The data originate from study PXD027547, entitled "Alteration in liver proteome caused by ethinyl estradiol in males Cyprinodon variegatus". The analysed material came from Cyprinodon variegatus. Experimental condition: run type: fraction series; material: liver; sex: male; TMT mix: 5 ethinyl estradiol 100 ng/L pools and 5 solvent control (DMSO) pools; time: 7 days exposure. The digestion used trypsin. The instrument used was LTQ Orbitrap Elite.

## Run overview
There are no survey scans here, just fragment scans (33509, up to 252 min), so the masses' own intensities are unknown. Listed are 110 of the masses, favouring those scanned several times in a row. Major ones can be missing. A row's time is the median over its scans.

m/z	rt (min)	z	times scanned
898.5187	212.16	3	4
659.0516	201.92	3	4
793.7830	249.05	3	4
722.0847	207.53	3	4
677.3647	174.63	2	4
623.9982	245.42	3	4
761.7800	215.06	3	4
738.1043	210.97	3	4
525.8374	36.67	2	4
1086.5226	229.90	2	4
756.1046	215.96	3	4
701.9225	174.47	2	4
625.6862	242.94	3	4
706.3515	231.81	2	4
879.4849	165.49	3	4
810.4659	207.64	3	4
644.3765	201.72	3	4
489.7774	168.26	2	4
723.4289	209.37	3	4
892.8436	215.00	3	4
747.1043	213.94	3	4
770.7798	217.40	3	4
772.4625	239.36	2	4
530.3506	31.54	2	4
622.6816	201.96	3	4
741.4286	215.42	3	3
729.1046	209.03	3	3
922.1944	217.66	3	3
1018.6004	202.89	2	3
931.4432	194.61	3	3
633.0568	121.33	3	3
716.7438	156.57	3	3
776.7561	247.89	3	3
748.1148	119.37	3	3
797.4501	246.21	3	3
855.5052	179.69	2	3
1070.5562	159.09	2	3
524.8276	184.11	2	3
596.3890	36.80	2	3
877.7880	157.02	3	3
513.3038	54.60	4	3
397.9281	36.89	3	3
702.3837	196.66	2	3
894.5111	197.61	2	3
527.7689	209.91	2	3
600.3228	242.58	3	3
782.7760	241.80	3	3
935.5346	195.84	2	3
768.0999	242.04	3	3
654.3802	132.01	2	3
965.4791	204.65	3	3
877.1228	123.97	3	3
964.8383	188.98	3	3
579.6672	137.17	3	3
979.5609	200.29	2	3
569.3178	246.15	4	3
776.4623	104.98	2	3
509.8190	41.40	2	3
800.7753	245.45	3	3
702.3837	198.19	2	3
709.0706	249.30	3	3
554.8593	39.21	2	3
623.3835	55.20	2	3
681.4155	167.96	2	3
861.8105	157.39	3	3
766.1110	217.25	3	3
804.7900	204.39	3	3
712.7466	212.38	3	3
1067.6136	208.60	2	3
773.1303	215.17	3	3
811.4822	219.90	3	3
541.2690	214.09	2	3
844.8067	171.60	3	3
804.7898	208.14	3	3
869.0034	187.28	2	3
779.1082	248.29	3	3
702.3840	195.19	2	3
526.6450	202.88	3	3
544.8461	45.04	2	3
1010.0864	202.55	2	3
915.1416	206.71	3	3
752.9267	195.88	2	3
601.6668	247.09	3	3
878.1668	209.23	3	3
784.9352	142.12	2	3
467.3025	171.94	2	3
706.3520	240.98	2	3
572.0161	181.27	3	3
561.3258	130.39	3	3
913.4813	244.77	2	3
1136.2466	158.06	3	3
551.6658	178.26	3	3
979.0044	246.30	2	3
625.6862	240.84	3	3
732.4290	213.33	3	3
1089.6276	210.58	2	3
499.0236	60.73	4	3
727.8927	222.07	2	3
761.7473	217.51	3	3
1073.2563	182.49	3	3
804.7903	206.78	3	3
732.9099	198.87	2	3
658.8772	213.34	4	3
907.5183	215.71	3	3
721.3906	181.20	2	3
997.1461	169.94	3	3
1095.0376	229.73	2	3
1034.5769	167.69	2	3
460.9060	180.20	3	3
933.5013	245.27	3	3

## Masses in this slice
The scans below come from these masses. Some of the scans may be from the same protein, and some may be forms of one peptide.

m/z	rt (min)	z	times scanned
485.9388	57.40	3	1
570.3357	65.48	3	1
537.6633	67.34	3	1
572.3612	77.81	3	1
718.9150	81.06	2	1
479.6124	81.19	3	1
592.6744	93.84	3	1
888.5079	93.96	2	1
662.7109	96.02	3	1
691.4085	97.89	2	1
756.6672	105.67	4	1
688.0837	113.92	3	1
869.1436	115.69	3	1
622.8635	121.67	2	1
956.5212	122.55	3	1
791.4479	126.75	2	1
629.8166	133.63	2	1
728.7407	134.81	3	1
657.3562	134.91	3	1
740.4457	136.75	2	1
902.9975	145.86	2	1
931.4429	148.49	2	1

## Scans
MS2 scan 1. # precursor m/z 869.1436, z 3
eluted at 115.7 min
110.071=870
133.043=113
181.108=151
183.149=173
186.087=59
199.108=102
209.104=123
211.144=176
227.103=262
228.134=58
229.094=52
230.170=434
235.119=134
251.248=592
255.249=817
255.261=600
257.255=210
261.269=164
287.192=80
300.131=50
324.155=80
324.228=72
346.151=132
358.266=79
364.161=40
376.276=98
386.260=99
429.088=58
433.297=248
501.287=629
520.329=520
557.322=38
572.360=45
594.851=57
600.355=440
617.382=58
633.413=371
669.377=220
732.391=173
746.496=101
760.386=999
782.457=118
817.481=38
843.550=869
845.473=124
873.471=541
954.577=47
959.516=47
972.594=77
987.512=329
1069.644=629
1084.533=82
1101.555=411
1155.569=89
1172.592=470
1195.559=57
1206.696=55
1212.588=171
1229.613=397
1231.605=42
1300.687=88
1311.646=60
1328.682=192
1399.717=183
Proposed peptides: {"(+229.16)-GVDVC(+57.02)INNAGVAHPEPLLSGK(+229.16)": "99%"}
Assigned peaks:
110.071=870 imm H
133.043=113 imm C(cam)
181.108=151 int. AH-CO
183.149=173 int. PL-CO
186.087=59 int. NA
199.108=102 int. PE-CO
209.104=123 int. AH
211.144=176 int. PL
227.103=262 int. PE
228.134=58 int. IN
229.094=52 int. NN
230.170=434 intact tag
235.119=134 int. HP
251.248=592 none
255.249=817 none
255.261=600 none
257.255=210 none
261.269=164 none
287.192=80 b1
300.131=50 int. NNA
324.155=80 int. PEP
324.228=72 int. PLL
346.151=132 int. HPE-H2O
358.266=79 a2
364.161=40 int. HPE
376.276=98 y1
386.260=99 b2
429.088=58 none
433.297=248 y2
501.287=629 b3
520.329=520 y3
557.322=38 none
572.360=45 a4
594.851=57 y9-H2O++
600.355=440 b4
617.382=58 none
633.413=371 y4
669.377=220 none
732.391=173 a5
746.496=101 y5
760.386=999 b5
782.457=118 none
817.481=38 none
843.550=869 y6
845.473=124 a6
873.471=541 b6
954.577=47 y7-H2O
959.516=47 a7
972.594=77 y7
987.512=329 b7
1069.644=629 y8
1084.533=82 b8-NH3
1101.555=411 b8
1155.569=89 b9-NH3
1172.592=470 b9
1195.559=57 none
1206.696=55 y9
1212.588=171 b10-NH3
1229.613=397 b10
1231.605=42 none
1300.687=88 a11
1311.646=60 b11-NH3
1328.682=192 b11
1399.717=183 b12

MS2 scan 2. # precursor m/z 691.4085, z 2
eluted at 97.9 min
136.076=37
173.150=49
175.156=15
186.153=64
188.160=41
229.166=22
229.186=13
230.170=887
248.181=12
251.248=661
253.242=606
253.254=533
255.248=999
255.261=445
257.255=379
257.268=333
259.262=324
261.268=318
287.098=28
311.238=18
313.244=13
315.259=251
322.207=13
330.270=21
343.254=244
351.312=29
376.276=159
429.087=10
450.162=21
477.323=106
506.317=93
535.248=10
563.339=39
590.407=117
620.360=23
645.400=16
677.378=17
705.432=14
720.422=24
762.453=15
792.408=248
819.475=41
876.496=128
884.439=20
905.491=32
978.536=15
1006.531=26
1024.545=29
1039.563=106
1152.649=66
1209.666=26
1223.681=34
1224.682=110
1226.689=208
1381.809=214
Proposed peptides: {"(+229.16)-LYGGGDLTK(+229.16)": "99%"}
Assigned peaks:
136.076=37 imm Y
173.150=49 none
175.156=15 none
186.153=64 none
188.160=41 none
229.166=22 none
229.186=13 none
230.170=887 intact tag
248.181=12 none
251.248=661 none
253.242=606 none
253.254=533 none
255.248=999 none
255.261=445 none
257.255=379 none
257.268=333 none
259.262=324 none
261.268=318 none
287.098=28 int. GGGD
311.238=18 none
313.244=13 none
315.259=251 a1
322.207=13 none
330.270=21 none
343.254=244 b1
351.312=29 none
376.276=159 y1
429.087=10 none
450.162=21 none
477.323=106 y2
506.317=93 b2
535.248=10 none
563.339=39 b3
590.407=117 y3
620.360=23 b4
645.400=16 none
677.378=17 b5
705.432=14 y4
720.422=24 none
762.453=15 y5
792.408=248 b6
819.475=41 y6
876.496=128 y7
884.439=20 none
905.491=32 b7
978.536=15 none
1006.531=26 b8
1024.545=29 none
1039.563=106 y8
1152.649=66 none
1209.666=26 none
1223.681=34 none
1224.682=110 none
1226.689=208 none
1381.809=214 precursor

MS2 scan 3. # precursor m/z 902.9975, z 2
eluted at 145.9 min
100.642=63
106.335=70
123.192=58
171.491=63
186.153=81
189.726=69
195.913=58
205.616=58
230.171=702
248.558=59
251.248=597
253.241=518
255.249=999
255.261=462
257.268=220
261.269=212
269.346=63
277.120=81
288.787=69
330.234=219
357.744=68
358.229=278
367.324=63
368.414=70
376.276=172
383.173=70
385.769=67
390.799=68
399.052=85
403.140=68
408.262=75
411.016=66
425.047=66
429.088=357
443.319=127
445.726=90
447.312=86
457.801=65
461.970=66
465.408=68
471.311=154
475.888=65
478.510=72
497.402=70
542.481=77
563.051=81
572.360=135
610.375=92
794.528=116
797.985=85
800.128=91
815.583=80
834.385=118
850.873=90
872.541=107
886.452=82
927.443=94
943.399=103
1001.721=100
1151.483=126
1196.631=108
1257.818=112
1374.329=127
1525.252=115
Proposed peptides: {"(+229.16)-QLTFEAFEYAK(+229.16)": "90%"}
Assigned peaks:
100.642=63 none
106.335=70 none
123.192=58 none
171.491=63 none
186.153=81 none
189.726=69 none
195.913=58 none
205.616=58 none
230.171=702 intact tag
248.558=59 none
251.248=597 none
253.241=518 none
255.249=999 none
255.261=462 none
257.268=220 none
261.269=212 none
269.346=63 none
277.120=81 none
288.787=69 none
330.234=219 a1
357.744=68 none
358.229=278 b1
367.324=63 none
368.414=70 none
376.276=172 y1
383.173=70 none
385.769=67 none
390.799=68 none
399.052=85 none
403.140=68 none
408.262=75 none
411.016=66 none
425.047=66 none
429.088=357 none
443.319=127 a2
445.726=90 none
447.312=86 y2
457.801=65 none
461.970=66 none
465.408=68 none
471.311=154 b2
475.888=65 none
478.510=72 none
497.402=70 none
542.481=77 none
563.051=81 none
572.360=135 b3
610.375=92 y3
794.528=116 none
797.985=85 none
800.128=91 none
815.583=80 none
834.385=118 none
850.873=90 none
872.541=107 none
886.452=82 none
927.443=94 none
943.399=103 none
1001.721=100 none
1151.483=126 none
1196.631=108 none
1257.818=112 none
1374.329=127 none
1525.252=115 none

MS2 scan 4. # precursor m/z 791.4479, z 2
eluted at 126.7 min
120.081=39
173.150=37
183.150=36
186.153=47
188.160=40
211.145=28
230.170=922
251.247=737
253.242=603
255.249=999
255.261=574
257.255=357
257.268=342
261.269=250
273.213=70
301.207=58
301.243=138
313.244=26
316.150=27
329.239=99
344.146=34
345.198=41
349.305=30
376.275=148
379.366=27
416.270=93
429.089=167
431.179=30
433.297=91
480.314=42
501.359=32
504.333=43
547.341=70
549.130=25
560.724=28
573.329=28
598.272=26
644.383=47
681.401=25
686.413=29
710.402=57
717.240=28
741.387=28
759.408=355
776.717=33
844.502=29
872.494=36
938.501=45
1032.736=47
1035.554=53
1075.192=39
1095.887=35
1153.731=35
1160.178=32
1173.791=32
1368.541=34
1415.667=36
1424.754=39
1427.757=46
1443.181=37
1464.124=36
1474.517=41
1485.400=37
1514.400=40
Proposed peptides: {"(+229.16)-VSLDDLYNGK(+229.16)": "99%"}
Assigned peaks:
120.081=39 none
173.150=37 none
183.150=36 none
186.153=47 none
188.160=40 none
211.145=28 none
230.170=922 intact tag
251.247=737 none
253.242=603 none
255.249=999 none
255.261=574 none
257.255=357 none
257.268=342 none
261.269=250 none
273.213=70 none
301.207=58 none
301.243=138 a1
313.244=26 none
316.150=27 none
329.239=99 b1
344.146=34 none
345.198=41 none
349.305=30 none
376.275=148 y1
379.366=27 none
416.270=93 b2
429.089=167 none
431.179=30 none
433.297=91 y2
480.314=42 none
501.359=32 a3
504.333=43 none
547.341=70 y3
549.130=25 none
560.724=28 none
573.329=28 none
598.272=26 none
644.383=47 b4
681.401=25 none
686.413=29 none
710.402=57 y4
717.240=28 none
741.387=28 none
759.408=355 b5
776.717=33 none
844.502=29 a6
872.494=36 b6
938.501=45 none
1032.736=47 none
1035.554=53 b7
1075.192=39 none
1095.887=35 none
1153.731=35 none
1160.178=32 none
1173.791=32 none
1368.541=34 none
1415.667=36 none
1424.754=39 none
1427.757=46 none
1443.181=37 none
1464.124=36 none
1474.517=41 none
1485.400=37 none
1514.400=40 none

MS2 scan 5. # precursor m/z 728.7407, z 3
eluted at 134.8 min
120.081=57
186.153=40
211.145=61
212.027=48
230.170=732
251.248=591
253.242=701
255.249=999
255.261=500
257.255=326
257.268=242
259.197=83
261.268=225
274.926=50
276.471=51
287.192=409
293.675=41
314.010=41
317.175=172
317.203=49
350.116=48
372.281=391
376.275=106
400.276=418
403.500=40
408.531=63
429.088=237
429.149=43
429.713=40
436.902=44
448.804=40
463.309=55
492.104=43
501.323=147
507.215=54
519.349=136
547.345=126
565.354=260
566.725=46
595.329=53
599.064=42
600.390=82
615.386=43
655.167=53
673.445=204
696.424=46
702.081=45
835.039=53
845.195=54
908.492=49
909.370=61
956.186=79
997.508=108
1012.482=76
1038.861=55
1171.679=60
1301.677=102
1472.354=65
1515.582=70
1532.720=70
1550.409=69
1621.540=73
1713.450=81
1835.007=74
Proposed peptides: {"(+229.16)-GAPIQDEGWNTIPISK(+229.16)": "70%"}
Assigned peaks:
120.081=57 none
186.153=40 none
211.145=61 none
212.027=48 none
230.170=732 intact tag
251.248=591 none
253.242=701 none
255.249=999 none
255.261=500 none
257.255=326 none
257.268=242 none
259.197=83 a1
261.268=225 none
274.926=50 none
276.471=51 none
287.192=409 b1
293.675=41 none
314.010=41 none
317.175=172 none
317.203=49 none
350.116=48 none
372.281=391 none
376.275=106 y1
400.276=418 none
403.500=40 none
408.531=63 none
429.088=237 none
429.149=43 none
429.713=40 none
436.902=44 none
448.804=40 none
463.309=55 y2
492.104=43 none
501.323=147 none
507.215=54 none
519.349=136 none
547.345=126 none
565.354=260 none
566.725=46 none
595.329=53 none
599.064=42 none
600.390=82 none
615.386=43 none
655.167=53 none
673.445=204 y4
696.424=46 b5
702.081=45 none
835.039=53 none
845.195=54 none
908.492=49 none
909.370=61 none
956.186=79 none
997.508=108 b8
1012.482=76 none
1038.861=55 none
1171.679=60 none
1301.677=102 none
1472.354=65 none
1515.582=70 none
1532.720=70 none
1550.409=69 none
1621.540=73 none
1713.450=81 none
1835.007=74 none

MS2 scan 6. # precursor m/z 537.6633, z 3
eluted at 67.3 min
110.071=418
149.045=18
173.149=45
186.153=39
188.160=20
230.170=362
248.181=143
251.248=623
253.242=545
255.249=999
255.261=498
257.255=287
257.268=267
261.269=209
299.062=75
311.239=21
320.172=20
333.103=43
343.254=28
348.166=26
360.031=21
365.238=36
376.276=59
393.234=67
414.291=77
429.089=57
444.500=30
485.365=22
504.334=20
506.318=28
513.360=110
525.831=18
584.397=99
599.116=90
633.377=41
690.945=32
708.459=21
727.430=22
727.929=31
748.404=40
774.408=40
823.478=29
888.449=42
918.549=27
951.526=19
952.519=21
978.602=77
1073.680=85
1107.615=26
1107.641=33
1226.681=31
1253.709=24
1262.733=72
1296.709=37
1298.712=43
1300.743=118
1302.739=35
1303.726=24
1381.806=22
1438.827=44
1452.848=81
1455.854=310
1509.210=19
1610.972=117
Proposed peptides: {"(+229.16)-YLK(+229.16)DEQK(+229.16)": "45%", "(+229.16)-YIK(+229.16)DEQK(+229.16)": "45%"}
The sequence fits with Ile and with Leu.
Assigned peaks, taking the likeliest candidate:
110.071=418 none
149.045=18 none
173.149=45 none
186.153=39 none
188.160=20 none
230.170=362 intact tag
248.181=143 none
251.248=623 none
253.242=545 none
255.249=999 none
255.261=498 none
257.255=287 none
257.268=267 none
261.269=209 none
299.062=75 none
311.239=21 none
320.172=20 none
333.103=43 none
343.254=28 none
348.166=26 none
360.031=21 none
365.238=36 a1
376.276=59 y1
393.234=67 b1
414.291=77 none
429.089=57 none
444.500=30 none
485.365=22 none
504.334=20 y2
506.318=28 b2
513.360=110 none
525.831=18 none
584.397=99 none
599.116=90 none
633.377=41 y3
690.945=32 none
708.459=21 none
727.430=22 none
727.929=31 none
748.404=40 y4
774.408=40 none
823.478=29 none
888.449=42 none
918.549=27 none
951.526=19 none
952.519=21 none
978.602=77 b4
1073.680=85 none
1107.615=26 none
1107.641=33 b5
1226.681=31 none
1253.709=24 none
1262.733=72 none
1296.709=37 none
1298.712=43 none
1300.743=118 none
1302.739=35 none
1303.726=24 none
1381.806=22 none
1438.827=44 none
1452.848=81 none
1455.854=310 none
1509.210=19 none
1610.972=117 precursor

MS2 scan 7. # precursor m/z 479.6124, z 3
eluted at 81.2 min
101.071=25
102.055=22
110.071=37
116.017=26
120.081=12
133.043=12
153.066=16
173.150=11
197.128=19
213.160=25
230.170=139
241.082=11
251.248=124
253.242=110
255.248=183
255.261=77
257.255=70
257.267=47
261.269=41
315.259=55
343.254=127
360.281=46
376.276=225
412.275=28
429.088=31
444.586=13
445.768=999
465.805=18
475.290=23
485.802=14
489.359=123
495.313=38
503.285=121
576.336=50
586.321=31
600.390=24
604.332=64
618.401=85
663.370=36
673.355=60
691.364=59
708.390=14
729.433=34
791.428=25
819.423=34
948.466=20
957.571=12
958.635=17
Proposed peptides: {"(+229.16)-LC(+57.02)TSQEIK(+229.16)": "99%"}
Assigned peaks:
101.071=25 imm Q
102.055=22 imm E
110.071=37 none
116.017=26 none
120.081=12 none
133.043=12 imm C(cam)
153.066=16 none
173.150=11 none
197.128=19 none
213.160=25 none
230.170=139 intact tag
241.082=11 none
251.248=124 none
253.242=110 none
255.248=183 none
255.261=77 none
257.255=70 none
257.267=47 none
261.269=41 none
315.259=55 a1
343.254=127 b1
360.281=46 none
376.276=225 y1
412.275=28 none
429.088=31 none
444.586=13 none
445.768=999 none
465.805=18 none
475.290=23 a2
485.802=14 none
489.359=123 y2
495.313=38 none
503.285=121 b2
576.336=50 a3
586.321=31 b3-H2O
600.390=24 y3-H2O
604.332=64 b3
618.401=85 y3
663.370=36 a4
673.355=60 b4-H2O
691.364=59 b4
708.390=14 none
729.433=34 y4-NH3
791.428=25 a5
819.423=34 b5
948.466=20 b6
957.571=12 none
958.635=17 none

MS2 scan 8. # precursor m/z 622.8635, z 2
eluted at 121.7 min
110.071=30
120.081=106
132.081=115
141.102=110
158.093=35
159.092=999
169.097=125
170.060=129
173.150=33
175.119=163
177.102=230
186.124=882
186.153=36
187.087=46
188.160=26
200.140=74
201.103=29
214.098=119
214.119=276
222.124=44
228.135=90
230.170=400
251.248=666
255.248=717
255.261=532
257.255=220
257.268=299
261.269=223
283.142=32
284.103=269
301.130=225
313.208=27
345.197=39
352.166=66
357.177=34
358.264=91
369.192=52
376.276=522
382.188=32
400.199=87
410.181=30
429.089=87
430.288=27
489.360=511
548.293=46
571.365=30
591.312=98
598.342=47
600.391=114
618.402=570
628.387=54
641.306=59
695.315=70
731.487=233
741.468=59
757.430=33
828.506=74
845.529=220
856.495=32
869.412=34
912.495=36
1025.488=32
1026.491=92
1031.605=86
Proposed peptides: {"NVWNIELK(+229.16)": "99%"}
Assigned peaks:
110.071=30 none
120.081=106 none
132.081=115 none
141.102=110 none
158.093=35 none
159.092=999 imm W
169.097=125 none
170.060=129 none
173.150=33 none
175.119=163 none
177.102=230 none
186.124=882 a2
186.153=36 none
187.087=46 none
188.160=26 none
200.140=74 int. NI-CO
201.103=29 none
214.098=119 none
214.119=276 b2
222.124=44 none
228.135=90 int. NI
230.170=400 intact tag
251.248=666 none
255.248=717 none
255.261=532 none
257.255=220 none
257.268=299 none
261.269=223 none
283.142=32 none
284.103=269 none
301.130=225 int. WN
313.208=27 none
345.197=39 none
352.166=66 none
357.177=34 int. NIE
358.264=91 y1-H2O
369.192=52 none
376.276=522 y1
382.188=32 b3-H2O
400.199=87 b3
410.181=30 none
429.089=87 none
430.288=27 none
489.360=511 y2
548.293=46 none
571.365=30 none
591.312=98 none
598.342=47 none
600.391=114 y3-H2O
618.402=570 y3
628.387=54 none
641.306=59 none
695.315=70 none
731.487=233 y4
741.468=59 none
757.430=33 none
828.506=74 y5-NH3
845.529=220 y5
856.495=32 none
869.412=34 none
912.495=36 none
1025.488=32 none
1026.491=92 none
1031.605=86 y6

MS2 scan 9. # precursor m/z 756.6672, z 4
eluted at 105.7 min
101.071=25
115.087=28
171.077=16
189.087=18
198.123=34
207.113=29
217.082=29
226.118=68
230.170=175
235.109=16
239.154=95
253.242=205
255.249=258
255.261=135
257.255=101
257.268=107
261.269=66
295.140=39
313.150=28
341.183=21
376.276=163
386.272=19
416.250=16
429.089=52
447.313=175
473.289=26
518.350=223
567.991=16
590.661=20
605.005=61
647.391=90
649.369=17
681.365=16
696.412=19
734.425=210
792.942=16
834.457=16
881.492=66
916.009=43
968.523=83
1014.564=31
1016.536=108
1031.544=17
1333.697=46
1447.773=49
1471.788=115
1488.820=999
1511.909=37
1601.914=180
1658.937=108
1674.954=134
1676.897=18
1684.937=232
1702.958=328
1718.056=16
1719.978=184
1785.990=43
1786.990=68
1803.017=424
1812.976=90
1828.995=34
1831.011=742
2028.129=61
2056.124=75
Proposed peptides: {"(+229.16)-RIWSEDK(+229.16)DITQPQSFSEAAK(+229.16)": "99%"}
Assigned peaks:
101.071=25 imm Q
115.087=28 none
171.077=16 none
189.087=18 int. SE-CO
198.123=34 int. QP-CO
207.113=29 int. SF-CO
217.082=29 int. SE
226.118=68 int. QP
230.170=175 intact tag
235.109=16 int. SF
239.154=95 none
253.242=205 none
255.249=258 none
255.261=135 none
257.255=101 none
257.268=107 none
261.269=66 none
295.140=39 int. PQS-H2O
313.150=28 int. PQS
341.183=21 none
376.276=163 y1
386.272=19 b1
416.250=16 none
429.089=52 none
447.313=175 y2
473.289=26 int. DK(+229.16)
518.350=223 y3
567.991=16 none
590.661=20 none
605.005=61 none
647.391=90 y4
649.369=17 none
681.365=16 none
696.412=19 none
734.425=210 y5
792.942=16 b9-NH3++
834.457=16 none
881.492=66 y6
916.009=43 b11++
968.523=83 y7
1014.564=31 none
1016.536=108 b6
1031.544=17 none
1333.697=46 none
1447.773=49 none
1471.788=115 b8-NH3
1488.820=999 b8
1511.909=37 none
1601.914=180 b9
1658.937=108 none
1674.954=134 a10
1676.897=18 none
1684.937=232 b10-H2O
1702.958=328 b10
1718.056=16 none
1719.978=184 none
1785.990=43 none
1786.990=68 none
1803.017=424 a11
1812.976=90 none
1828.995=34 none
1831.011=742 b11
2028.129=61 a13
2056.124=75 b13

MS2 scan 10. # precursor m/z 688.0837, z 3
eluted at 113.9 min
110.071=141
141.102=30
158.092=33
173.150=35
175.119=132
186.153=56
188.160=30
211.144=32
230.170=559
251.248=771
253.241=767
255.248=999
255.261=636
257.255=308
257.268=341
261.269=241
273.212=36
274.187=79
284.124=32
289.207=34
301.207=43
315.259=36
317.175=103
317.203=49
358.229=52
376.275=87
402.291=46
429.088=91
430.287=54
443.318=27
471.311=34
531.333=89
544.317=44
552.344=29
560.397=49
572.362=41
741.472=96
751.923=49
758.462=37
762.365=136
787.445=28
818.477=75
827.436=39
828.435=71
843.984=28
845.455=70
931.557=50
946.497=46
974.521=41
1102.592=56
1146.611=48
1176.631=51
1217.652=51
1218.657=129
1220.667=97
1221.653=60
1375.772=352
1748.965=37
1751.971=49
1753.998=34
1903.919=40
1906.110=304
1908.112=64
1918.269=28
Proposed peptides: {"(+229.16)-AGLTDSK(+229.16)IEEALK(+229.16)": "90%"}
Assigned peaks:
110.071=141 none
141.102=30 none
158.092=33 none
173.150=35 none
175.119=132 none
186.153=56 none
188.160=30 none
211.144=32 none
230.170=559 intact tag
251.248=771 none
253.241=767 none
255.248=999 none
255.261=636 none
257.255=308 none
257.268=341 none
261.269=241 none
273.212=36 a1
274.187=79 none
284.124=32 none
289.207=34 none
301.207=43 b1
315.259=36 none
317.175=103 none
317.203=49 none
358.229=52 b2
376.275=87 y1
402.291=46 none
429.088=91 none
430.287=54 none
443.318=27 a3
471.311=34 b3
531.333=89 none
544.317=44 none
552.344=29 none
560.397=49 y3
572.362=41 b4
741.472=96 none
751.923=49 b10++
758.462=37 none
762.365=136 none
787.445=28 b11++
818.477=75 y5
827.436=39 none
828.435=71 none
843.984=28 b12++
845.455=70 none
931.557=50 y6
946.497=46 none
974.521=41 none
1102.592=56 none
1146.611=48 none
1176.631=51 none
1217.652=51 none
1218.657=129 none
1220.667=97 none
1221.653=60 none
1375.772=352 none
1748.965=37 none
1751.971=49 none
1753.998=34 none
1903.919=40 none
1906.110=304 none
1908.112=64 none
1918.269=28 none

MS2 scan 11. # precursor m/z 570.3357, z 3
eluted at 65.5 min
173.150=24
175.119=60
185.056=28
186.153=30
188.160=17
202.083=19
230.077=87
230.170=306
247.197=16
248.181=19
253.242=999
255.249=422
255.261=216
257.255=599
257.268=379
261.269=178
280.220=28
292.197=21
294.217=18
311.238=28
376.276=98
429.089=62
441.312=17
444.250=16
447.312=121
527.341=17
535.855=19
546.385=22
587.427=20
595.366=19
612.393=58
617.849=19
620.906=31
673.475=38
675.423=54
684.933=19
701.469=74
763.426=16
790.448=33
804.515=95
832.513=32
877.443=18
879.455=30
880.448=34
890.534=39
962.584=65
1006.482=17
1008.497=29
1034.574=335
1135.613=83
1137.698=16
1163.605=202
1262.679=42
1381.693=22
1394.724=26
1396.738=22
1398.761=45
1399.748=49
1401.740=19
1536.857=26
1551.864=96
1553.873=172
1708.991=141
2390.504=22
Proposed peptides: {"(+229.16)-K(+229.16)NMSDEVAK(+229.16)": "99%"}
Assigned peaks:
173.150=24 none
175.119=60 none
185.056=28 none
186.153=30 none
188.160=17 none
202.083=19 none
230.077=87 none
230.170=306 intact tag
247.197=16 none
248.181=19 none
253.242=999 none
255.249=422 none
255.261=216 none
257.255=599 none
257.268=379 none
261.269=178 none
280.220=28 none
292.197=21 none
294.217=18 b1++
311.238=28 none
376.276=98 y1
429.089=62 none
441.312=17 none
444.250=16 none
447.312=121 y2
527.341=17 none
535.855=19 none
546.385=22 y3
587.427=20 b1
595.366=19 none
612.393=58 none
617.849=19 none
620.906=31 none
673.475=38 a2
675.423=54 y4
684.933=19 none
701.469=74 b2
763.426=16 none
790.448=33 y5
804.515=95 a3
832.513=32 b3
877.443=18 none
879.455=30 none
880.448=34 none
890.534=39 none
962.584=65 none
1006.482=17 none
1008.497=29 none
1034.574=335 b5
1135.613=83 a6
1137.698=16 none
1163.605=202 b6
1262.679=42 b7
1381.693=22 none
1394.724=26 none
1396.738=22 none
1398.761=45 none
1399.748=49 none
1401.740=19 none
1536.857=26 none
1551.864=96 none
1553.873=172 none
1708.991=141 precursor
2390.504=22 none

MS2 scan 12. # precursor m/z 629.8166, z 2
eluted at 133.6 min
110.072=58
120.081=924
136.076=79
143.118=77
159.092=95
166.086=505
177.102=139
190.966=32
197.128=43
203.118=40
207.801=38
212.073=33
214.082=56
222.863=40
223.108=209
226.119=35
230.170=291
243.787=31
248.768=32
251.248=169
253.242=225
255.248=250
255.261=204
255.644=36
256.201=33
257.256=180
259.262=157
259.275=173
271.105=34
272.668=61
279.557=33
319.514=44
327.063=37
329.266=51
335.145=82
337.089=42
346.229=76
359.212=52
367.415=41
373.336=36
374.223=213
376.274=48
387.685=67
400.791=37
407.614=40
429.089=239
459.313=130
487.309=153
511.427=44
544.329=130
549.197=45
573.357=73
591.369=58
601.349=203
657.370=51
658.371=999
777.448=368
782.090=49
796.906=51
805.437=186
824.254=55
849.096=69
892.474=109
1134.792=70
Proposed peptides: {"(+229.16)-GSLGGGFSSGGF": "99%"}
Assigned peaks:
110.072=58 none
120.081=924 imm F
136.076=79 none
143.118=77 none
159.092=95 none
166.086=505 y1
177.102=139 none
190.966=32 none
197.128=43 none
203.118=40 none
207.801=38 none
212.073=33 none
214.082=56 none
222.863=40 none
223.108=209 y2
226.119=35 none
230.170=291 intact tag
243.787=31 none
248.768=32 none
251.248=169 none
253.242=225 none
255.248=250 none
255.261=204 none
255.644=36 none
256.201=33 none
257.256=180 none
259.262=157 none
259.275=173 none
271.105=34 none
272.668=61 none
279.557=33 none
319.514=44 none
327.063=37 none
329.266=51 none
335.145=82 none
337.089=42 none
346.229=76 a2
359.212=52 none
367.415=41 none
373.336=36 none
374.223=213 b2
376.274=48 none
387.685=67 none
400.791=37 none
407.614=40 none
429.089=239 none
459.313=130 a3
487.309=153 b3
511.427=44 none
544.329=130 b4
549.197=45 none
573.357=73 a5
591.369=58 none
601.349=203 b5
657.370=51 none
658.371=999 b6
777.448=368 a7
782.090=49 none
796.906=51 none
805.437=186 b7
824.254=55 none
849.096=69 none
892.474=109 b8
1134.792=70 none

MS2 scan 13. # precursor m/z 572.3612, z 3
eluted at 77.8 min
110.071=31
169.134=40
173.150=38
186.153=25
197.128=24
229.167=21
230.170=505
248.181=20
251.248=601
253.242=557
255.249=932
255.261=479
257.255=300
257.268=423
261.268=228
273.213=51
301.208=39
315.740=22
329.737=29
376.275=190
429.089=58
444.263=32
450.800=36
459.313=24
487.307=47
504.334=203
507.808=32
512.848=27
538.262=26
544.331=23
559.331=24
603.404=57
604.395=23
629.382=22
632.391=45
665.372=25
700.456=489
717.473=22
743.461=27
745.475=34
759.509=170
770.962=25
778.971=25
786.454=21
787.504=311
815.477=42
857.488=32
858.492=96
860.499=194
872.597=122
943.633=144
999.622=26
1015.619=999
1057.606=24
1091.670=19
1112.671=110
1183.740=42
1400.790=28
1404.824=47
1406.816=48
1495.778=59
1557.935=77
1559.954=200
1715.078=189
Proposed peptides: {"(+229.16)-AK(+229.16)ELDPVQK(+229.16)": "99%"}
Assigned peaks:
110.071=31 none
169.134=40 none
173.150=38 none
186.153=25 none
197.128=24 none
229.167=21 none
230.170=505 intact tag
248.181=20 none
251.248=601 none
253.242=557 none
255.249=932 none
255.261=479 none
257.255=300 none
257.268=423 none
261.268=228 none
273.213=51 a1
301.208=39 b1
315.740=22 none
329.737=29 b2++
376.275=190 y1
429.089=58 none
444.263=32 none
450.800=36 b4++
459.313=24 none
487.307=47 y2-NH3
504.334=203 y2
507.808=32 none
512.848=27 none
538.262=26 none
544.331=23 none
559.331=24 none
603.404=57 y3
604.395=23 none
629.382=22 none
632.391=45 none
665.372=25 none
700.456=489 y4
717.473=22 none
743.461=27 none
745.475=34 none
759.509=170 a3
770.962=25 none
778.971=25 none
786.454=21 none
787.504=311 b3
815.477=42 y5
857.488=32 none
858.492=96 none
860.499=194 none
872.597=122 none
943.633=144 none
999.622=26 none
1015.619=999 b5
1057.606=24 y7
1091.670=19 none
1112.671=110 b6
1183.740=42 none
1400.790=28 none
1404.824=47 none
1406.816=48 none
1495.778=59 none
1557.935=77 none
1559.954=200 none
1715.078=189 precursor

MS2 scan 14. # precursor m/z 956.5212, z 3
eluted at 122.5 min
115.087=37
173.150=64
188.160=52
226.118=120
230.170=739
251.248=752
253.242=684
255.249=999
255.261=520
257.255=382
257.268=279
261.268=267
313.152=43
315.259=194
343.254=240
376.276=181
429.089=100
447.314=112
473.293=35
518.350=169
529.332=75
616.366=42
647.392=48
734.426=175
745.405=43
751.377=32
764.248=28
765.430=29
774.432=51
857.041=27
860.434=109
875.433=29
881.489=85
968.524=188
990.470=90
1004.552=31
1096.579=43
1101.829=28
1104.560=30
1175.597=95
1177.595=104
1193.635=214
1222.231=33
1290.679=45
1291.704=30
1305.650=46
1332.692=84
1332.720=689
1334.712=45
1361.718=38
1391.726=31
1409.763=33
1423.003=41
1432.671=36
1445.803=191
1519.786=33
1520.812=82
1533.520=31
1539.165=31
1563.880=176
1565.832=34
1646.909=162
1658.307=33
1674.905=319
Against scan 9, the neutral mass is about 156.10 Da lighter. Shared peaks include scan 9's y1, y2, y3, y4, y5, y6 and y7. Shifted by that mass: that scan's b6 to 860.434 (b5 here), b8 to 1332.720 (b7 here), b9 to 1445.803 (b8 here), b11 to 1674.905 (b10 here).
Proposed peptides: {"(+229.16)-IWSEDK(+229.16)DITQPQSFSEAAK(+229.16)": "99%"}
Assigned peaks:
115.087=37 none
173.150=64 none
188.160=52 none
226.118=120 none
230.170=739 intact tag
251.248=752 none
253.242=684 none
255.249=999 none
255.261=520 none
257.255=382 none
257.268=279 none
261.268=267 none
313.152=43 int. PQS
315.259=194 a1
343.254=240 b1
376.276=181 y1
429.089=100 none
447.314=112 y2
473.293=35 none
518.350=169 y3
529.332=75 b2
616.366=42 b3
647.392=48 y4
734.426=175 y5
745.405=43 b4
751.377=32 none
764.248=28 none
765.430=29 none
774.432=51 none
857.041=27 none
860.434=109 b5
875.433=29 none
881.489=85 y6
968.524=188 y7
990.470=90 none
1004.552=31 y14++
1096.579=43 y8
1101.829=28 none
1104.560=30 none
1175.597=95 b16++
1177.595=104 none
1193.635=214 y9
1222.231=33 none
1290.679=45 none
1291.704=30 none
1305.650=46 none
1332.692=84 none
1332.720=689 b7
1334.712=45 none
1361.718=38 none
1391.726=31 none
1409.763=33 none
1423.003=41 none
1432.671=36 none
1445.803=191 b8
1519.786=33 none
1520.812=82 none
1533.520=31 none
1539.165=31 none
1563.880=176 none
1565.832=34 none
1646.909=162 a10
1658.307=33 none
1674.905=319 b10

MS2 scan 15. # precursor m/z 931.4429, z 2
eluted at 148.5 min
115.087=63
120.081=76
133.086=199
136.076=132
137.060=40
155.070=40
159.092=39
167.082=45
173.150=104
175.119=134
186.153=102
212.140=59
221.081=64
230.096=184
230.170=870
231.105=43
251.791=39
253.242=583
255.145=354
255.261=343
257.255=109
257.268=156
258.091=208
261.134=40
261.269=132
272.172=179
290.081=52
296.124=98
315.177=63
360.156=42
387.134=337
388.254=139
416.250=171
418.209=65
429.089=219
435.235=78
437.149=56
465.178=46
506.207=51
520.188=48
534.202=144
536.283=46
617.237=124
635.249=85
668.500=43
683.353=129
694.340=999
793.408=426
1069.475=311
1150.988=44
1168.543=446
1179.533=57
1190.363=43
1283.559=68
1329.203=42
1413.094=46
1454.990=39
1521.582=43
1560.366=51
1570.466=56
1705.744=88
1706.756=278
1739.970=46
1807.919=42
Proposed peptides: {"(+229.16)-WYDVPC(+57.02)EFTYPR": "99%"}
Assigned peaks:
115.087=63 none
120.081=76 imm F
133.086=199 none
136.076=132 imm Y
137.060=40 none
155.070=40 none
159.092=39 imm W
167.082=45 none
173.150=104 none
175.119=134 y1
186.153=102 none
212.140=59 none
221.081=64 none
230.096=184 int. PC(+57.02)-CO
230.170=870 intact tag
231.105=43 none
251.791=39 none
253.242=583 none
255.145=354 y2-NH3
255.261=343 none
257.255=109 none
257.268=156 none
258.091=208 int. PC(+57.02)
261.134=40 none
261.269=132 none
272.172=179 y2
290.081=52 int. C(+57.02)E
296.124=98 none
315.177=63 none
360.156=42 none
387.134=337 int. PC(+57.02)E
388.254=139 a1
416.250=171 b1
418.209=65 y3-NH3
429.089=219 none
435.235=78 y3
437.149=56 int. C(+57.02)EF
465.178=46 none
506.207=51 none
520.188=48 none
534.202=144 int. PC(+57.02)EF
536.283=46 y4
617.237=124 none
635.249=85 int. PC(+57.02)EFT
668.500=43 none
683.353=129 y5
694.340=999 b3
793.408=426 b4
1069.475=311 y8
1150.988=44 none
1168.543=446 y9
1179.533=57 b7
1190.363=43 none
1283.559=68 none
1329.203=42 none
1413.094=46 none
1454.990=39 none
1521.582=43 none
1560.366=51 none
1570.466=56 none
1705.744=88 none
1706.756=278 none
1739.970=46 none
1807.919=42 none

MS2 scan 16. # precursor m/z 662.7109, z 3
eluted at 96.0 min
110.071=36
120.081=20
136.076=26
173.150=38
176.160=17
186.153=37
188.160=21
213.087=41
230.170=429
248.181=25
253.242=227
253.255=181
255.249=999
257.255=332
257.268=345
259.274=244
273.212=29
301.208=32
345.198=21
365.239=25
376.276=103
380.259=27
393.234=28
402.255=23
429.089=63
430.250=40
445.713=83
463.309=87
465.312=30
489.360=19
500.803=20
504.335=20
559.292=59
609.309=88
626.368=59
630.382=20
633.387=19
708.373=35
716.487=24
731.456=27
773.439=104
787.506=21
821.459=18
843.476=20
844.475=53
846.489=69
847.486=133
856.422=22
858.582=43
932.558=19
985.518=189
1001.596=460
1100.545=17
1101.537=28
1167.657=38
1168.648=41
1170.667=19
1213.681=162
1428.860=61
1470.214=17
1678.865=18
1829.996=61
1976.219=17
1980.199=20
Proposed peptides: {"(+229.16)-AEK(+229.16)VDPDFYSK(+229.16)": "99%"}
Assigned peaks:
110.071=36 none
120.081=20 imm F
136.076=26 imm Y
173.150=38 none
176.160=17 none
186.153=37 none
188.160=21 none
213.087=41 none
230.170=429 intact tag
248.181=25 none
253.242=227 none
253.255=181 none
255.249=999 none
257.255=332 none
257.268=345 none
259.274=244 none
273.212=29 a1
301.208=32 b1
345.198=21 none
365.239=25 none
376.276=103 y1
380.259=27 none
393.234=28 none
402.255=23 a2
429.089=63 none
430.250=40 b2
445.713=83 none
463.309=87 y2
465.312=30 none
489.360=19 none
500.803=20 none
504.335=20 none
559.292=59 none
609.309=88 none
626.368=59 y3
630.382=20 none
633.387=19 none
708.373=35 none
716.487=24 none
731.456=27 none
773.439=104 y4
787.506=21 b3
821.459=18 none
843.476=20 none
844.475=53 none
846.489=69 none
847.486=133 none
856.422=22 none
858.582=43 none
932.558=19 none
985.518=189 y6
1001.596=460 b5
1100.545=17 y7
1101.537=28 none
1167.657=38 none
1168.648=41 none
1170.667=19 none
1213.681=162 b7
1428.860=61 none
1470.214=17 none
1678.865=18 none
1829.996=61 none
1976.219=17 none
1980.199=20 none

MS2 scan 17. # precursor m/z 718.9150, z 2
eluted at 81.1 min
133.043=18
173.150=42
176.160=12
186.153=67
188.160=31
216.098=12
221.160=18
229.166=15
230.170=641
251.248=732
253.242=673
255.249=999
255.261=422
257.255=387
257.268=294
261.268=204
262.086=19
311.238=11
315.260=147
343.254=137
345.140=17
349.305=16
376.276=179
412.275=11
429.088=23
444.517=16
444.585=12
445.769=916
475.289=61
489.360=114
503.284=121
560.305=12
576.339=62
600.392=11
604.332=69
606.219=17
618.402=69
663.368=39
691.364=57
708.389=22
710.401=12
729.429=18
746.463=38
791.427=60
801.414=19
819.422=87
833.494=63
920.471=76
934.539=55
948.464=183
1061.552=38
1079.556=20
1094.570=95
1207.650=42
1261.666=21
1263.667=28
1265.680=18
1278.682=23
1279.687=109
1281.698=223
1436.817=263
The same neutral mass as scan 7, at another charge and at about the same time. The peaks in common include scan 7's b2, b3, b4, b5, b6, y1, y2 and y3.
Proposed peptides: {"(+229.16)-LC(+57.02)TSQEIK(+229.16)": "99%"}
Assigned peaks:
133.043=18 imm C(cam)
173.150=42 none
176.160=12 none
186.153=67 none
188.160=31 none
216.098=12 none
221.160=18 none
229.166=15 none
230.170=641 intact tag
251.248=732 none
253.242=673 none
255.249=999 none
255.261=422 none
257.255=387 none
257.268=294 none
261.268=204 none
262.086=19 none
311.238=11 none
315.260=147 a1
343.254=137 b1
345.140=17 none
349.305=16 none
376.276=179 y1
412.275=11 none
429.088=23 none
444.517=16 none
444.585=12 none
445.769=916 none
475.289=61 a2
489.360=114 y2
503.284=121 b2
560.305=12 none
576.339=62 a3
600.392=11 y3-H2O
604.332=69 b3
606.219=17 none
618.402=69 y3
663.368=39 a4
691.364=57 b4
708.389=22 none
710.401=12 precursor-NH3++
729.429=18 y4-NH3
746.463=38 y4
791.427=60 a5
801.414=19 b5-H2O
819.422=87 b5
833.494=63 y5
920.471=76 a6
934.539=55 y6
948.464=183 b6
1061.552=38 b7
1079.556=20 none
1094.570=95 y7
1207.650=42 none
1261.666=21 none
1263.667=28 none
1265.680=18 none
1278.682=23 none
1279.687=109 none
1281.698=223 none
1436.817=263 precursor

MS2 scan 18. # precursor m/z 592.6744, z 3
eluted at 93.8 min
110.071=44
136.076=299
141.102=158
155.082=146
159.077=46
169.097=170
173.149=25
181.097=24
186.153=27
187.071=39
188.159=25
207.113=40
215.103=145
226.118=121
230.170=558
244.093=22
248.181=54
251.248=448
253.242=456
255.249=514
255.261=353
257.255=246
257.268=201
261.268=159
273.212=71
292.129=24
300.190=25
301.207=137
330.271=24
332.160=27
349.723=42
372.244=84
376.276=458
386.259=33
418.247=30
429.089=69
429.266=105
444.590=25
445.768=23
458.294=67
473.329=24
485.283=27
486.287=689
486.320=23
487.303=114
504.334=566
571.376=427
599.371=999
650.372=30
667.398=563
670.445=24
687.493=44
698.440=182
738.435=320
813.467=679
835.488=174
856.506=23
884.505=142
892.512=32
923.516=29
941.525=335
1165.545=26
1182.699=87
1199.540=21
Proposed peptides: {"(+229.16)-AAGGIVDAGPAYQK(+229.16)": "99%"}
Assigned peaks:
110.071=44 none
136.076=299 imm Y
141.102=158 int. PA-CO
155.082=146 int. GP
159.077=46 int. DA-CO
169.097=170 int. PA
173.149=25 none
181.097=24 none
186.153=27 none
187.071=39 int. DA
188.159=25 none
207.113=40 none
215.103=145 int. VD
226.118=121 int. AGP
230.170=558 intact tag
244.093=22 int. DAG
248.181=54 none
251.248=448 none
253.242=456 none
255.249=514 none
255.261=353 none
257.255=246 none
257.268=201 none
261.268=159 none
273.212=71 a1
292.129=24 int. YQ
300.190=25 none
301.207=137 b1
330.271=24 none
332.160=27 int. PAY
349.723=42 none
372.244=84 b2
376.276=458 y1
386.259=33 none
418.247=30 y5++
429.089=69 none
429.266=105 b3
444.590=25 none
445.768=23 none
458.294=67 a4
473.329=24 none
485.283=27 none
486.287=689 b4
486.320=23 none
487.303=114 y2-NH3
504.334=566 y2
571.376=427 a5
599.371=999 b5
650.372=30 y3-NH3
667.398=563 y3
670.445=24 a6
687.493=44 none
698.440=182 b6
738.435=320 y4
813.467=679 b7
835.488=174 y5
856.506=23 a8
884.505=142 b8
892.512=32 y6
923.516=29 b9-H2O
941.525=335 b9
1165.545=26 none
1182.699=87 none
1199.540=21 none

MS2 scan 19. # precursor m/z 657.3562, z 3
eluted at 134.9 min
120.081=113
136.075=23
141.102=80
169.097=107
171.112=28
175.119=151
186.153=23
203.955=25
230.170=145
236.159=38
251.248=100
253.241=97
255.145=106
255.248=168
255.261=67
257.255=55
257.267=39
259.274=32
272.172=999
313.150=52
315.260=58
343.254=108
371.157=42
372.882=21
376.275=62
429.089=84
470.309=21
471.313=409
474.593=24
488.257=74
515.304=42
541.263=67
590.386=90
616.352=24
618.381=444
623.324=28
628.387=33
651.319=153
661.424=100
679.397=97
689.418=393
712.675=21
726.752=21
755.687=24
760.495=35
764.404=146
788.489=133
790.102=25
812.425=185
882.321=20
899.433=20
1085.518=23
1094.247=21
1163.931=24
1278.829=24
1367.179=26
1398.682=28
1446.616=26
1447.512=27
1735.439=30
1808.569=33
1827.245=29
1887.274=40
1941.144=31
Proposed peptides: {"(+229.16)-IQFAVPASDPTNLDPR": "99%"}
Assigned peaks:
120.081=113 imm F
136.075=23 none
141.102=80 int. PA-CO
169.097=107 int. PA
171.112=28 int. AV
175.119=151 y1
186.153=23 none
203.955=25 none
230.170=145 intact tag
236.159=38 none
251.248=100 none
253.241=97 none
255.145=106 y2-NH3
255.248=168 none
255.261=67 none
257.255=55 none
257.267=39 none
259.274=32 none
272.172=999 y2
313.150=52 int. PTN
315.260=58 a1
343.254=108 b1
371.157=42 int. PASD
372.882=21 none
376.275=62 none
429.089=84 none
470.309=21 none
471.313=409 b2
474.593=24 none
488.257=74 none
515.304=42 none
541.263=67 int. PTNLD
590.386=90 a3
616.352=24 none
618.381=444 b3
623.324=28 none
628.387=33 none
651.319=153 none
661.424=100 a4
679.397=97 none
689.418=393 b4
712.675=21 none
726.752=21 none
755.687=24 none
760.495=35 a5
764.404=146 none
788.489=133 b5
790.102=25 none
812.425=185 y7
882.321=20 none
899.433=20 none
1085.518=23 y10
1094.247=21 none
1163.931=24 none
1278.829=24 none
1367.179=26 none
1398.682=28 none
1446.616=26 none
1447.512=27 none
1735.439=30 none
1808.569=33 none
1827.245=29 none
1887.274=40 none
1941.144=31 none

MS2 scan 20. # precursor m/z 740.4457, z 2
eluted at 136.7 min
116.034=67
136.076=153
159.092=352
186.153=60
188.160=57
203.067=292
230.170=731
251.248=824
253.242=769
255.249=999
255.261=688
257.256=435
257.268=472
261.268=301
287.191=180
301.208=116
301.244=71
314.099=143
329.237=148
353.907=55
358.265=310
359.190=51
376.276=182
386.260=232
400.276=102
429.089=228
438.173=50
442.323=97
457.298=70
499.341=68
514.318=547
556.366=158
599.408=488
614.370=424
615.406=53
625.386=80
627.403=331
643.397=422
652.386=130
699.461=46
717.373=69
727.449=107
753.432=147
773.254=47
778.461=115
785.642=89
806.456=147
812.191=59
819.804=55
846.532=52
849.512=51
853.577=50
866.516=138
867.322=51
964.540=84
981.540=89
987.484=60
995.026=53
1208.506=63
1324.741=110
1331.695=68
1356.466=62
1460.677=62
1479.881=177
Proposed peptides: {"(+229.16)-GVIDLTFEK(+229.16)": "99%"}
Assigned peaks:
116.034=67 none
136.076=153 none
159.092=352 none
186.153=60 none
188.160=57 none
203.067=292 none
230.170=731 intact tag
251.248=824 none
253.242=769 none
255.249=999 none
255.261=688 none
257.256=435 none
257.268=472 none
261.268=301 none
287.191=180 b1
301.208=116 none
301.244=71 none
314.099=143 none
329.237=148 none
353.907=55 none
358.265=310 a2
359.190=51 none
376.276=182 y1
386.260=232 b2
400.276=102 none
429.089=228 none
438.173=50 none
442.323=97 none
457.298=70 none
499.341=68 b3
514.318=547 none
556.366=158 none
599.408=488 none
614.370=424 b4
615.406=53 none
625.386=80 none
627.403=331 none
643.397=422 none
652.386=130 y3
699.461=46 a5
717.373=69 none
727.449=107 b5
753.432=147 y4
773.254=47 none
778.461=115 none
785.642=89 none
806.456=147 none
812.191=59 none
819.804=55 none
846.532=52 none
849.512=51 none
853.577=50 none
866.516=138 y5
867.322=51 none
964.540=84 none
981.540=89 y6
987.484=60 none
995.026=53 none
1208.506=63 none
1324.741=110 none
1331.695=68 none
1356.466=62 none
1460.677=62 none
1479.881=177 precursor

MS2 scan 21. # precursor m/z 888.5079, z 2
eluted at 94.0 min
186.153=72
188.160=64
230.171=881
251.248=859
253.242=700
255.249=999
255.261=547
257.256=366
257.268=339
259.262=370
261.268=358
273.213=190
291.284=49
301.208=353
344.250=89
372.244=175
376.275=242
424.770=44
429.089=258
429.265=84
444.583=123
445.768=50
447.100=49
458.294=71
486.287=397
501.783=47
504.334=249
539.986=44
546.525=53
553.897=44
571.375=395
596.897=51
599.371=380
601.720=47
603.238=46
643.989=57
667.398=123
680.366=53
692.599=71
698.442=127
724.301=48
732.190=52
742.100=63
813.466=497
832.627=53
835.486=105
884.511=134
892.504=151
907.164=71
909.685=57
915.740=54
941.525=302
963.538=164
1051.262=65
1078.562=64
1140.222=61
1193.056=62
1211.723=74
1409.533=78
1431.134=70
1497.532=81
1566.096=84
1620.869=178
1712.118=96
Same neutral mass as scan 18, at another charge and at about the same time. Recurring here: scan 18's b7, b8, b9, y1, y2, y3, y5 and y6.
Proposed peptides: {"(+229.16)-AAGGIVDAGPAYQK(+229.16)": "99%"}
Assigned peaks:
186.153=72 none
188.160=64 none
230.171=881 intact tag
251.248=859 none
253.242=700 none
255.249=999 none
255.261=547 none
257.256=366 none
257.268=339 none
259.262=370 none
261.268=358 none
273.213=190 a1
291.284=49 none
301.208=353 b1
344.250=89 a2
372.244=175 b2
376.275=242 y1
424.770=44 none
429.089=258 none
429.265=84 b3
444.583=123 none
445.768=50 none
447.100=49 none
458.294=71 a4
486.287=397 b4
501.783=47 none
504.334=249 y2
539.986=44 none
546.525=53 none
553.897=44 none
571.375=395 a5
596.897=51 none
599.371=380 b5
601.720=47 none
603.238=46 none
643.989=57 none
667.398=123 y3
680.366=53 none
692.599=71 none
698.442=127 b6
724.301=48 none
732.190=52 none
742.100=63 none
813.466=497 b7
832.627=53 none
835.486=105 y5
884.511=134 b8
892.504=151 y6
907.164=71 none
909.685=57 none
915.740=54 none
941.525=302 b9
963.538=164 y7
1051.262=65 none
1078.562=64 none
1140.222=61 none
1193.056=62 none
1211.723=74 none
1409.533=78 none
1431.134=70 none
1497.532=81 none
1566.096=84 none
1620.869=178 none
1712.118=96 none

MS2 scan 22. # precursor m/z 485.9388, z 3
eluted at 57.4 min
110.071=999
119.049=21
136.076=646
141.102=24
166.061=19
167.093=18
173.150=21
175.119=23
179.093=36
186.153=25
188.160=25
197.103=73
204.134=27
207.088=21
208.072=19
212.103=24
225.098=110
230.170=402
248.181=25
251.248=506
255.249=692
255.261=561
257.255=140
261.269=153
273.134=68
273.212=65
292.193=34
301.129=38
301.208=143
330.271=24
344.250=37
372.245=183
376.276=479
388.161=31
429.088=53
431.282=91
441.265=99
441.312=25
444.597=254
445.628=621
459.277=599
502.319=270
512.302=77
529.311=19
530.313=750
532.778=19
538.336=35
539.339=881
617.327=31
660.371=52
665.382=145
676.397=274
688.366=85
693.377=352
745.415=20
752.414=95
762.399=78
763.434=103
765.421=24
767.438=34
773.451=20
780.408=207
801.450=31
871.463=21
Proposed peptides: {"(+229.16)-AASAYSHYK(+229.16)": "99%"}
Assigned peaks:
110.071=999 imm H
119.049=21 none
136.076=646 imm Y
141.102=24 none
166.061=19 none
167.093=18 none
173.150=21 none
175.119=23 none
179.093=36 none
186.153=25 none
188.160=25 none
197.103=73 int. SH-CO
204.134=27 none
207.088=21 int. SH-H2O
208.072=19 none
212.103=24 none
225.098=110 int. SH
230.170=402 intact tag
248.181=25 none
251.248=506 none
255.249=692 none
255.261=561 none
257.255=140 none
261.269=153 none
273.134=68 int. HY-CO
273.212=65 a1
292.193=34 none
301.129=38 int. HY
301.208=143 b1
330.271=24 none
344.250=37 a2
372.245=183 b2
376.276=479 y1
388.161=31 int. YSH
429.088=53 none
431.282=91 a3
441.265=99 b3-H2O
441.312=25 none
444.597=254 none
445.628=621 none
459.277=599 b3
502.319=270 a4
512.302=77 b4-H2O
529.311=19 none
530.313=750 b4
532.778=19 none
538.336=35 none
539.339=881 y2
617.327=31 none
660.371=52 none
665.382=145 a5
676.397=274 y3
688.366=85 none
693.377=352 b5
745.415=20 y4-H2O
752.414=95 a6
762.399=78 b6-H2O
763.434=103 y4
765.421=24 none
767.438=34 none
773.451=20 none
780.408=207 b6
801.450=31 none
871.463=21 none

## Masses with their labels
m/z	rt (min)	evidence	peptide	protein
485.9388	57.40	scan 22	(+229.16)-AASAYSHYK(+229.16)	Dehydrogenase/reductase SDR family member 11 (A0A3Q2EE03)
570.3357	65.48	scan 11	(+229.16)-K(+229.16)NMSDEVAK(+229.16)	ATP synthase-coupling factor 6, mitochondrial (A0A3Q2EEA9)
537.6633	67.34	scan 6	(+229.16)-YLK(+229.16)DEQK(+229.16) (I or L uncertain)	Eukaryotic translation initiation factor 4 gamma 1 (A0A3Q2DMG8)
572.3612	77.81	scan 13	(+229.16)-AK(+229.16)ELDPVQK(+229.16)	ATP synthase-coupling factor 6, mitochondrial (A0A3Q2EEA9)
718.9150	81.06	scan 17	(+229.16)-LC(+57.02)TSQEIK(+229.16)	Glutathione S-transferase kappa (A0A3Q2C6M4)
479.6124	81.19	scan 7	(+229.16)-LC(+57.02)TSQEIK(+229.16)	Glutathione S-transferase kappa (A0A3Q2C6M4)
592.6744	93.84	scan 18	(+229.16)-AAGGIVDAGPAYQK(+229.16)	ATP synthase-coupling factor 6, mitochondrial (A0A3Q2EEA9)
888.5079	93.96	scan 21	(+229.16)-AAGGIVDAGPAYQK(+229.16)	ATP synthase-coupling factor 6, mitochondrial (A0A3Q2EEA9)
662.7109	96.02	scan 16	(+229.16)-AEK(+229.16)VDPDFYSK(+229.16)	Regulator of microtubule dynamics protein 1 (A0A3Q2DIT2)
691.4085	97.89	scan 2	(+229.16)-LYGGGDLTK(+229.16)	ATP synthase-coupling factor 6, mitochondrial (A0A3Q2EEA9)
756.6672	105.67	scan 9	(+229.16)-RIWSEDK(+229.16)DITQPQSFSEAAK(+229.16)	Glutathione S-transferase kappa (A0A3Q2C6M4)
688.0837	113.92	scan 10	(+229.16)-AGLTDSK(+229.16)IEEALK(+229.16)	Glutathione S-transferase kappa (A0A3Q2C6M4)
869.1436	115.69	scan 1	(+229.16)-GVDVC(+57.02)INNAGVAHPEPLLSGK(+229.16)	Dehydrogenase/reductase SDR family member 11 (A0A3Q2EE03)
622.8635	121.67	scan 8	NVWNIELK(+229.16)	Glutathione S-transferase kappa (A0A3Q2C6M4)
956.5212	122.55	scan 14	(+229.16)-IWSEDK(+229.16)DITQPQSFSEAAK(+229.16)	Glutathione S-transferase kappa (A0A3Q2C6M4)
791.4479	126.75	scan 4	(+229.16)-VSLDDLYNGK(+229.16)	DNAJA2
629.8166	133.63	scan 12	(+229.16)-GSLGGGFSSGGF	KRT10 of Homo sapiens (or a close relative), a contaminant
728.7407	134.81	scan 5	(+229.16)-GAPIQDEGWNTIPISK(+229.16) (uncertain)	Eukaryotic translation initiation factor 4 gamma 1 (A0A3Q2DMG8), if the peptide is right
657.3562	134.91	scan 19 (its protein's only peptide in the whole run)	(+229.16)-IQFAVPASDPTNLDPR	Protein phosphatase 1 regulatory subunit 1B (A0A3Q2E908) (rests on one peptide)
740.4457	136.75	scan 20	(+229.16)-GVIDLTFEK(+229.16)	Eukaryotic translation initiation factor 4 gamma 1 (A0A3Q2DMG8)
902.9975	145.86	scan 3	(+229.16)-QLTFEAFEYAK(+229.16)	Regulator of microtubule dynamics protein 1 (A0A3Q2DIT2)
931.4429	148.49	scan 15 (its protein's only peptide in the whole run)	(+229.16)-WYDVPC(+57.02)EFTYPR	C-type lectin domain family 17, member A-like (A0A3Q2EJN7) (rests on one peptide)

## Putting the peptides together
- Scans 1 and 22: 2 peptides of Dehydrogenase/reductase SDR family member 11 (A0A3Q2EE03). These scans cover residues 85-105 and 212-220 of its 255 residues.
- Scans 2, 11, 13, 18 and 21: 4 peptides of ATP synthase-coupling factor 6, mitochondrial (A0A3Q2EEA9). These scans cover residues 35-43, 58-79 and 83-91 of its 107 residues.
- Scans 3 and 16: 2 peptides of Regulator of microtubule dynamics protein 1 (A0A3Q2DIT2). These scans cover residues 139-149 and 249-259 of its 308 residues.
- Scans 6 and 20: 2 peptides of Eukaryotic translation initiation factor 4 gamma 1 (A0A3Q2DMG8). These scans cover residues 678-686 and 1403-1409 of its 1488 residues. Scan 5 may belong here too.
- Scans 7, 8, 9, 10, 14 and 17: 5 peptides of Glutathione S-transferase kappa (A0A3Q2C6M4). These scans cover residues 30-37, 126-145 and 147-167 of its 228 residues.